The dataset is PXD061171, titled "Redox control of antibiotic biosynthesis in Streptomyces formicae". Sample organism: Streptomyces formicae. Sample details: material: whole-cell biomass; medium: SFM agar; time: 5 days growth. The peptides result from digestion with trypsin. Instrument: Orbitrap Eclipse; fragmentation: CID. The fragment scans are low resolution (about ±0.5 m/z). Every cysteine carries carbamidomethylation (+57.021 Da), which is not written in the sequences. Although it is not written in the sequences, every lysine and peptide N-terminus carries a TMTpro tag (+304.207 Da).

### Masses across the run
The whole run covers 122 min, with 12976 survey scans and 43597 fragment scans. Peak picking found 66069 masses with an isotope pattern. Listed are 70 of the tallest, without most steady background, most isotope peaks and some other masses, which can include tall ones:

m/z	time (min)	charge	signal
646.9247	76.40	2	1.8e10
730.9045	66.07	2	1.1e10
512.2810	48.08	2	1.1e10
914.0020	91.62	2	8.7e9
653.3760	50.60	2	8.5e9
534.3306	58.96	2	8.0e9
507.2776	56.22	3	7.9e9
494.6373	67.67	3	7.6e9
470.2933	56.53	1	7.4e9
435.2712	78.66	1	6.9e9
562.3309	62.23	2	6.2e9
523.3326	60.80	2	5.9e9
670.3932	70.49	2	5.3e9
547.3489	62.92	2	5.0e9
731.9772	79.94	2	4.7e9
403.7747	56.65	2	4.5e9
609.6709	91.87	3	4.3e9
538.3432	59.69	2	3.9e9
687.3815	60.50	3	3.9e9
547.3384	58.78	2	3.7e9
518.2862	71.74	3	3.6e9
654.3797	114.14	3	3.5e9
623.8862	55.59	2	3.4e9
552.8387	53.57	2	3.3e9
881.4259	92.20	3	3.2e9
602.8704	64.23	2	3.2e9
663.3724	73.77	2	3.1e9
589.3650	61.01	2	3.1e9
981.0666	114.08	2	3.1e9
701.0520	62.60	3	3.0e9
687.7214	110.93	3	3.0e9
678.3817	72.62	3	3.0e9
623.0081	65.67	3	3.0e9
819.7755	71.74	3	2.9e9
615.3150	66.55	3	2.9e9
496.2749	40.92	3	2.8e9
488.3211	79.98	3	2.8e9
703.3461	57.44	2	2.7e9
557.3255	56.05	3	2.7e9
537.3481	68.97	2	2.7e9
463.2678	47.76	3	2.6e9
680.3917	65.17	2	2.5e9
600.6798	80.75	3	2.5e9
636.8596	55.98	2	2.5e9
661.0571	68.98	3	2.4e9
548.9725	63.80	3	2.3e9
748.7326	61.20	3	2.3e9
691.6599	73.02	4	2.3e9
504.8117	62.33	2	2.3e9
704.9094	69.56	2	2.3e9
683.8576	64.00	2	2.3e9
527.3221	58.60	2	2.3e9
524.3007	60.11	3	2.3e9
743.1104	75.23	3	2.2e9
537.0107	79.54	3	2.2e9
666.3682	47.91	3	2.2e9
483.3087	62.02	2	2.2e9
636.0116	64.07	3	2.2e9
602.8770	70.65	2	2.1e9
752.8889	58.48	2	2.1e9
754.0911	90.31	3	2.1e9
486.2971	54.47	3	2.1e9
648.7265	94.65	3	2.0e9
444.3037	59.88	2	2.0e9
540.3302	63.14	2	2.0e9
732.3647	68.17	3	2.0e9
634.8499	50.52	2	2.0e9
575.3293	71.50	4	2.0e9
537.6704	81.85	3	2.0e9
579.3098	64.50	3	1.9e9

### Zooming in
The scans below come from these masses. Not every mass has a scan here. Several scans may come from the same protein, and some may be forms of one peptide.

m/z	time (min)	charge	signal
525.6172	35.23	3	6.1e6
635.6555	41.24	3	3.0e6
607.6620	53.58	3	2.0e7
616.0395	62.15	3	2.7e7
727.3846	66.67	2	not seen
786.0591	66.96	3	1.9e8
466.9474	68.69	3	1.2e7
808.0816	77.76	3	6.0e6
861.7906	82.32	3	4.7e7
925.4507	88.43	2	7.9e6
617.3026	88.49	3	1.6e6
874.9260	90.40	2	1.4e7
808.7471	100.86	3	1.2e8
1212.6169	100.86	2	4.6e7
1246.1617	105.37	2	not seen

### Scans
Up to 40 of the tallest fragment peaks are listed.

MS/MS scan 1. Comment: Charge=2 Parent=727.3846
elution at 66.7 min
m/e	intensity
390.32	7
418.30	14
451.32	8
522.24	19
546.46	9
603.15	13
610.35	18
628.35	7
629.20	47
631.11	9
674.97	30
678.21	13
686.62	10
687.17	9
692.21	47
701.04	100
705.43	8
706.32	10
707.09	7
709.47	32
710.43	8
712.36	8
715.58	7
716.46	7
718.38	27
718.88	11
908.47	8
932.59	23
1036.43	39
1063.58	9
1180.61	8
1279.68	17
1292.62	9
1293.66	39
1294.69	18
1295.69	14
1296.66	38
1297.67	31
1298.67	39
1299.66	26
Peaks accounted for:
390.32,a1
418.30,b1
522.24,y4
546.46,b3
716.46,b5
718.38,precursor-H2O²⁺
908.47,y8
932.59,b7
1036.43,y10
1063.58,b8
1279.68,b10
Top candidate: LGAGLSEMSER [99%]

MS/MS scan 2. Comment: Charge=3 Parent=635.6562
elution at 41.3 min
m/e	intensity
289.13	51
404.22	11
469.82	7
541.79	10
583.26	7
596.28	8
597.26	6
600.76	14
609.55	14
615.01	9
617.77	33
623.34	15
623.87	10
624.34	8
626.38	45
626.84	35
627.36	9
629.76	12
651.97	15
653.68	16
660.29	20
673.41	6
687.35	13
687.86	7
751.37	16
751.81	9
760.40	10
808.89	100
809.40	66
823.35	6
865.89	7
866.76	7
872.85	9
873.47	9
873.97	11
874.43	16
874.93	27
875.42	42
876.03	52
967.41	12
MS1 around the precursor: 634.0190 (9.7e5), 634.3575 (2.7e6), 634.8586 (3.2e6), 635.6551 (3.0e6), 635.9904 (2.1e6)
Peaks accounted for:
289.13,y3
404.22,y4
469.82,b6²⁺
541.79,b8²⁺
623.34,b9²⁺
629.76,precursor-H2O³⁺
651.97,b10²⁺
660.29,y7
687.35,b11²⁺
751.37,b12²⁺
808.89,b13²⁺
823.35,y8
865.89,b15²⁺
967.41,y10
Top candidate: RGGTVYGSYGAQN(deam)GGR [99%]

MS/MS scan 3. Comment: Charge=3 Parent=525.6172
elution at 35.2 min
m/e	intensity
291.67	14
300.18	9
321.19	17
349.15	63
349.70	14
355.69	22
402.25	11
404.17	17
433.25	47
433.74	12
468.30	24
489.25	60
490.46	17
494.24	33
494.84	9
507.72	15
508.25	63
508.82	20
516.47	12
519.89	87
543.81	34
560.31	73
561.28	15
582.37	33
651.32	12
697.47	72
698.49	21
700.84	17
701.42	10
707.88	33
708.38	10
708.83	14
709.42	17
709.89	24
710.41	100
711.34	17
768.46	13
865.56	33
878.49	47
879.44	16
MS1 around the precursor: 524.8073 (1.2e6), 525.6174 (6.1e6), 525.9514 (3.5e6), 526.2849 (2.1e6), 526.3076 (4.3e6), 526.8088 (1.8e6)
Peaks accounted for:
349.15,y7²⁺
402.25,y4
433.25,y9²⁺
468.30,b1
489.25,y5
508.25,b6²⁺
519.89,precursor-H2O³⁺
543.81,b7²⁺
560.31,y6
561.28,y6 iso1
582.37,b2
651.32,b10²⁺
697.47,y7
698.49,y7 iso1
700.84,b11²⁺
710.41,b3
711.34,b3 iso1
768.46,y8
865.56,y9
878.49,b5
879.44,b5 iso1
Top candidate: YNQPAHASGAVR [99%]

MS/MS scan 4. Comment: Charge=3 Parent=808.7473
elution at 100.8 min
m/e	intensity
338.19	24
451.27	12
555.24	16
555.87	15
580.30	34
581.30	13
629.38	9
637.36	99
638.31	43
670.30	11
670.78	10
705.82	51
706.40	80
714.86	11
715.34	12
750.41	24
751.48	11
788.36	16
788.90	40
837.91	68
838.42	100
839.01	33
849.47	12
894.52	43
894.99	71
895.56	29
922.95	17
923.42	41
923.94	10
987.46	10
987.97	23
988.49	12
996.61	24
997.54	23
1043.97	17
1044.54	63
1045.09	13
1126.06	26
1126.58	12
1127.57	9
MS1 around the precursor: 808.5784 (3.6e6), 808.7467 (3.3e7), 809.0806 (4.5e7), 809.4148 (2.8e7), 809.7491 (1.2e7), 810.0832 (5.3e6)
Peaks accounted for:
338.19,y2
451.27,y3
580.30,y4
581.30,y4 iso1
637.36,y5
638.31,y5 iso1
670.30,b3
705.82,b11-H2O²⁺
715.34,b11²⁺
750.41,y6
751.48,y6 iso1
788.36,b12²⁺
837.91,b13²⁺
849.47,y7
894.52,b14²⁺
923.42,b15²⁺
987.97,b16²⁺
996.61,y8
1043.97,b17²⁺
1126.06,b18²⁺
Top candidate: YDSADATVETAFVLGELYR [99%]

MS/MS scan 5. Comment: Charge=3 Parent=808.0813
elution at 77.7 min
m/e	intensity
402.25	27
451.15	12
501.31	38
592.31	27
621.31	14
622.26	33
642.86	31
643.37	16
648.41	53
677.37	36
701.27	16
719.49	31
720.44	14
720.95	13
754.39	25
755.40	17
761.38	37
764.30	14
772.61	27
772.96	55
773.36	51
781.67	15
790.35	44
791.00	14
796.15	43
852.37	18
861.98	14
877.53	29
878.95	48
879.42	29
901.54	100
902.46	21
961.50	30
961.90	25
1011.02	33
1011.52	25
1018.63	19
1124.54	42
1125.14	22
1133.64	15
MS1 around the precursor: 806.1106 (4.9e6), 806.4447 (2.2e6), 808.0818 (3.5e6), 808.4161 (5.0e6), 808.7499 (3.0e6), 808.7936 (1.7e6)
Peaks accounted for:
402.25,y3
501.31,y4
648.41,y5
677.37,b10-H2O²⁺
719.49,y6
720.44,y6 iso1
720.95,b11-H2O²⁺
754.39,b4
761.38,y15²⁺
773.36,b12²⁺
852.37,b14²⁺
877.53,y8
878.95,b15-H2O²⁺
901.54,b5
902.46,b5 iso1
961.50,b16²⁺
1011.02,b17²⁺
1124.54,b19²⁺
Top candidate: SAQYFPNATSSSASAFVNIR [90%]

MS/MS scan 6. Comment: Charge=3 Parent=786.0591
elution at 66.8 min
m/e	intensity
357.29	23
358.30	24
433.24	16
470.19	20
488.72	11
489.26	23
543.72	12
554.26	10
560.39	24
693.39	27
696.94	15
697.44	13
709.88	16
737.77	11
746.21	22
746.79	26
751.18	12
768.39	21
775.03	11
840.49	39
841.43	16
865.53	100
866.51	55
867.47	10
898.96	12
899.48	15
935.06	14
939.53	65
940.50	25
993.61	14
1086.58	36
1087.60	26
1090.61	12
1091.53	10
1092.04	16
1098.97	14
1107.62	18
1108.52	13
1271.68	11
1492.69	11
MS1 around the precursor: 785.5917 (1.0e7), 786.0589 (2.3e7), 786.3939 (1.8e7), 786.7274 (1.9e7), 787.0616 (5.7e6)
Against scan 3, the neutral mass is about 781.33 Da heavier. Recurring here: that scan's y5, y6, y7, y8, y9 and y9²⁺. Moved by the same mass, divided by the ion's charge: that scan's b6²⁺ to 898.96 (b13²⁺ here).
Peaks accounted for:
433.24,y9²⁺
489.26,y5
554.26,y11²⁺
560.39,y6
693.39,b4
697.44,y7
746.79,b10²⁺
768.39,y8
840.49,b5
841.43,b5 iso1
865.53,y9
866.51,y9 iso1
898.96,b13²⁺
939.53,b6
940.50,b6 iso1
993.61,y10
1086.58,b7
1087.60,b7 iso1
1090.61,y11-NH3
1107.62,y11
1108.52,y11 iso1
Top candidate: SDADFVFYNQPAHASGAVR [99%]

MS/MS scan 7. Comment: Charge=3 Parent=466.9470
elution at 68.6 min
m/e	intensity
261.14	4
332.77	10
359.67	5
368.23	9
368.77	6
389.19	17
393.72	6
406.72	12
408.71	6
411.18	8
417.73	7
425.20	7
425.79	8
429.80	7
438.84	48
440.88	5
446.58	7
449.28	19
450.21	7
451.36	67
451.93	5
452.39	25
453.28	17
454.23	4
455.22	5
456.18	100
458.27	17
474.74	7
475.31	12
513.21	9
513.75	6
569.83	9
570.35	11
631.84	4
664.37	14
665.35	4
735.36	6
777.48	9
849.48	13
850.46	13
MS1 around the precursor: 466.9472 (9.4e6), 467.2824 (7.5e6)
Peaks accounted for:
332.77,b3²⁺
368.23,y5²⁺
425.20,b6²⁺
451.36,y1
474.74,b7²⁺
664.37,b3
665.35,b3 iso1
735.36,y5
849.48,b6
850.46,y6
Top candidate: LMDGGAVK [98%]

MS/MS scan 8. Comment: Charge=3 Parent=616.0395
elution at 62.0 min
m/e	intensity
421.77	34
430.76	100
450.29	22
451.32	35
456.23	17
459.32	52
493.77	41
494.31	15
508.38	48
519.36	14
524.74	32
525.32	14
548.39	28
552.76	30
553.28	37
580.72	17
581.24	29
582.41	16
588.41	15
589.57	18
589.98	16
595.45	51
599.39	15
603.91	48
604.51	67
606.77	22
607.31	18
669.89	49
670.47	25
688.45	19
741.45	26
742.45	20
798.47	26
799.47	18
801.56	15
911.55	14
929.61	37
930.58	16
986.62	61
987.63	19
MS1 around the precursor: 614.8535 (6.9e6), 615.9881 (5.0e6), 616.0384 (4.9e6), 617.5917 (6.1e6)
Peaks accounted for:
430.76,y6²⁺
450.29,y7-H2O²⁺
451.32,y1
459.32,y7²⁺
493.77,b7²⁺
508.38,y2
669.89,b11²⁺
688.45,b4
801.56,b5
911.55,b6-H2O
929.61,b6
930.58,b6 iso1
986.62,b7
987.63,b7 iso1
Top candidate: GQVVLQGPPGTGK [99%]

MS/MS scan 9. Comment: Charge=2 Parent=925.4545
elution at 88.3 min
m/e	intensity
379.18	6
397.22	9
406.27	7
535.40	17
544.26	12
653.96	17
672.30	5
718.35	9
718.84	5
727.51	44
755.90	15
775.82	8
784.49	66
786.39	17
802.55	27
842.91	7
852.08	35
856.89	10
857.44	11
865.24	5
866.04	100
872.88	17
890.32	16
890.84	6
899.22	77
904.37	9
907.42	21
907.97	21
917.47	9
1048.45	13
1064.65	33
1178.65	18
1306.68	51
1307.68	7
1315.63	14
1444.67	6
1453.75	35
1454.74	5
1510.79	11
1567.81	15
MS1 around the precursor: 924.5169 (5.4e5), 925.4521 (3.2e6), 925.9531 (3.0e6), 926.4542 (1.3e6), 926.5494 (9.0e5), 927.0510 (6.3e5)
Peaks accounted for:
379.18,y4-H2O
397.22,y4
406.27,b1
535.40,b2
544.26,y5
672.30,y6
784.49,b5-H2O
786.39,y7
802.55,b5
917.47,b6
1048.45,y9
1064.65,b7
1178.65,b8
1306.68,b9
1307.68,b9 iso1
1315.63,y12
1444.67,y13
1453.75,b10
1454.74,b10 iso1
1510.79,b11
1567.81,b12
Top candidate: TEGPLDFNQFGGYT [99%]

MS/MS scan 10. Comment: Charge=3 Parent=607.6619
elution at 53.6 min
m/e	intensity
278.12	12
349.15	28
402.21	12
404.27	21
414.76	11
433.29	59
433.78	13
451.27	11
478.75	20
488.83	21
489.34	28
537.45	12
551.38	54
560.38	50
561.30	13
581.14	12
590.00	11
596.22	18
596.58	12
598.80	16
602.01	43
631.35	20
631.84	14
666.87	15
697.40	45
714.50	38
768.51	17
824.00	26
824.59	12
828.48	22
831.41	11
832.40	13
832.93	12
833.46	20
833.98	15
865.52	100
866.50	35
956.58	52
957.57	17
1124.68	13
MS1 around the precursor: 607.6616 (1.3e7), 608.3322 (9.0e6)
Relative to scan 3, this peptide measures about 246.13 Da heavier. The peaks in common include scan 3's y4, y5, y6, y7, y7²⁺, y8, y9 and y9²⁺. Shifted by that mass, divided by the ion's charge: that scan's b1 to 714.50 (b3 here), b2 to 828.48 (b4 here), b3 to 956.58 (b5 here), b5 to 1124.68 (b7 here), b6²⁺ to 631.35 (b8²⁺ here).
Peaks accounted for:
349.15,y7²⁺
402.21,y4
404.27,b1
433.29,y9²⁺
489.34,y5
551.38,b2
560.38,y6
561.30,y6 iso1
602.01,precursor-H2O³⁺
631.35,b8²⁺
666.87,b9²⁺
697.40,y7
714.50,b3
768.51,y8
824.00,b13²⁺
828.48,b4
865.52,y9
866.50,y9 iso1
956.58,b5
957.57,b5 iso1
1124.68,b7
Top candidate: VFYNQPAHASGAVR [99%]

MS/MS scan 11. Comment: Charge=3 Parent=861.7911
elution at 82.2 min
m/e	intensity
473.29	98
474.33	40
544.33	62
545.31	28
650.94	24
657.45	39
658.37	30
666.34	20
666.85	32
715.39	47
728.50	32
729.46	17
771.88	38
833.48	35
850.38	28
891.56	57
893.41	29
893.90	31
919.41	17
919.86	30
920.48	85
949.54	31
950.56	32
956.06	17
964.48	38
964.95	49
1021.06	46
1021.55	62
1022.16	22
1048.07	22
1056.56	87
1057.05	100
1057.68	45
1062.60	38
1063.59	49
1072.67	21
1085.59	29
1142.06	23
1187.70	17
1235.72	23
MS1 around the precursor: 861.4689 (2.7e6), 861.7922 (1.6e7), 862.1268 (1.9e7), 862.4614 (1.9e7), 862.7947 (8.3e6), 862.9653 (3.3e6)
Peaks accounted for:
473.29,y4
474.33,y4 iso1
544.33,y5
545.31,y5 iso1
657.45,y6
728.50,y7
729.46,y7 iso1
850.38,b5
893.41,b14²⁺
919.41,b15-H2O²⁺
949.54,b6
964.48,b16²⁺
1062.60,b7
Top candidate: TDDTIVIGTEYGNTAALAGLQR [90%]

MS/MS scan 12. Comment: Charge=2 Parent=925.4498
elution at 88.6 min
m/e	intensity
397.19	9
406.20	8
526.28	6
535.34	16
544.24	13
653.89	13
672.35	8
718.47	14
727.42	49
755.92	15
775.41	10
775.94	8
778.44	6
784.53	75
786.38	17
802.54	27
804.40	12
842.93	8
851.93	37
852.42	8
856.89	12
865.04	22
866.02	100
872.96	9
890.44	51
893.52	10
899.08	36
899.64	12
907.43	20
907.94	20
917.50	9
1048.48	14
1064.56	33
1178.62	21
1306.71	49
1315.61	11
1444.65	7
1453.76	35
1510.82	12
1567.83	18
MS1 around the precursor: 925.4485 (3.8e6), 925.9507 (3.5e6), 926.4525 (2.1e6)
Same precursor as scan 9 and at about the same time. Shared peaks include that scan's b12, y4, y5, y6, y7, y9, y12 and y13.
Peaks accounted for:
397.19,y4
406.20,b1
526.28,y5-H2O
535.34,b2
544.24,y5
672.35,y6
784.53,b5-H2O
786.38,y7
802.54,b5
899.64,b6-H2O
917.50,b6
1048.48,y9
1064.56,b7
1178.62,b8
1306.71,b9
1315.61,y12
1444.65,y13
1453.76,b10
1510.82,b11
1567.83,b12
Top candidate: TEGPLDFNQFGGYT [99%]

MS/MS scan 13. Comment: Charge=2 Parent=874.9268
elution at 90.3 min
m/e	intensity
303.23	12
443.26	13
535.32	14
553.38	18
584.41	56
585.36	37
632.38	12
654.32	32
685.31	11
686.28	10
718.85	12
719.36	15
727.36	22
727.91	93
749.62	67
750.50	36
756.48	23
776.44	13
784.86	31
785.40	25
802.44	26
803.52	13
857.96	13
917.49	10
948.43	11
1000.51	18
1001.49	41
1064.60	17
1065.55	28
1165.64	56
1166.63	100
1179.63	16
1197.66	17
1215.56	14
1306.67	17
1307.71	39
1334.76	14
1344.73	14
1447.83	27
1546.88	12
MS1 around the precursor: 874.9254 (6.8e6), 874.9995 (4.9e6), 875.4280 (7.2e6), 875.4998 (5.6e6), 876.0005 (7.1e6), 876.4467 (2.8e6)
Against scan 12, this peptide measures about 101.05 Da lighter. Recurring here: that scan's b2, b5, b6, b7 and b9. Moved by the same mass: scan 12's y5 to 443.26 (y4 here), y7 to 685.31 (y6 here).
Peaks accounted for:
443.26,y4
535.32,b2
553.38,y5-H2O
685.31,y6
802.44,b5
803.52,b5 iso1
917.49,b6
1064.60,b7
1197.66,y11-NH3
1306.67,b9
Top candidate: TEGPLDFNQFGGY [90%]

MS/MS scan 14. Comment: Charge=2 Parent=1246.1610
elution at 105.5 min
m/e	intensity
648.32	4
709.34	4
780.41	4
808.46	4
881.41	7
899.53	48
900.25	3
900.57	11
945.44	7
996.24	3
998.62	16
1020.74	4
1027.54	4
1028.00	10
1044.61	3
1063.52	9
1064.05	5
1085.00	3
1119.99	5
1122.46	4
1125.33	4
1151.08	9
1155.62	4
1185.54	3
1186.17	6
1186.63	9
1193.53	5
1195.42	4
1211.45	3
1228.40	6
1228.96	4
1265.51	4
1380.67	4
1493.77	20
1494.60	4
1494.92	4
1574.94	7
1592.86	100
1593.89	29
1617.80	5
Peaks accounted for:
780.41,a5
808.46,b5
881.41,y10-H2O
899.53,y10
998.62,y11
1380.67,b11
1493.77,b12
1494.60,b12 iso1
1574.94,b13-H2O
1592.86,b13
1593.89,b13 iso1
Top candidate: DSATEVLTGSDLVPGLADALAAT [90%]

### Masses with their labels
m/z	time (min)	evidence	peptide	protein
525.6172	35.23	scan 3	YNQPAHASGAVR	Tellurium resistance protein TerA (A0A291Q2Z3)
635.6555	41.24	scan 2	RGGTVYGSYGAQN(deam)GGR	Putative large secreted protein (A0A291Q5T2)
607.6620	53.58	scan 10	VFYNQPAHASGAVR	Tellurium resistance protein TerA (A0A291Q2Z3)
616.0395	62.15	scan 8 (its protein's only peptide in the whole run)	GQVVLQGPPGTGK	Putative endonuclease (A0A291QBY8) (rests on one peptide)
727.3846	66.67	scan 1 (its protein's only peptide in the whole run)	LGAGLSEMSER	Membrane protein (A0A291QFC2) (rests on one peptide)
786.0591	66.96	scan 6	SDADFVFYNQPAHASGAVR	Tellurium resistance protein TerA (A0A291Q2Z3)
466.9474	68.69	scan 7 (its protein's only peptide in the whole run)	LMDGGAVK	Roadblock/LAMTOR2 domain-containing protein (A0A291QG02) (rests on one peptide)
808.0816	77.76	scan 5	SAQYFPNATSSSASAFVNIR	Beta-ketoacyl synthase N-terminal domain-containing protein (A0A291QDK1)
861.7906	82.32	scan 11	TDDTIVIGTEYGNTAALAGLQR	Beta-ketoacyl synthase N-terminal domain-containing protein (A0A291QDK1)
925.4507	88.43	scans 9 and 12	TEGPLDFNQFGGYT	Putative large secreted protein (A0A291Q5T2)
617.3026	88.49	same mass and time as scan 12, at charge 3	TEGPLDFNQFGGYT	Putative large secreted protein (A0A291Q5T2)
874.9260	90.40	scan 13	TEGPLDFNQFGGY	Putative large secreted protein (A0A291Q5T2)
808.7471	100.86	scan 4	YDSADATVETAFVLGELYR	Tellurium resistance protein TerA (A0A291Q2Z3)
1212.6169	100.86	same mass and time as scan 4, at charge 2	YDSADATVETAFVLGELYR	Tellurium resistance protein TerA (A0A291Q2Z3)
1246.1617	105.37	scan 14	DSATEVLTGSDLVPGLADALAAT	Uncharacterized protein (A0A291QFW0)

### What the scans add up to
- Scans 2, 9, 12 and 13: 3 peptides of Putative large secreted protein (KY5_1825, A0A291Q5T2). These scans cover residues 226-241 and 268-281 of its 612 residues.
- Scans 3, 4, 6 and 10: 4 peptides of Tellurium resistance protein TerA (KY5_0837c, A0A291Q2Z3). These scans cover residues 46-64 and 126-144 of its 435 residues.
- Scans 5 and 11: 2 peptides of Beta-ketoacyl synthase N-terminal domain-containing protein (KY5_4559c, A0A291QDK1). These scans cover residues 74-95 and 105-124 of its 295 residues.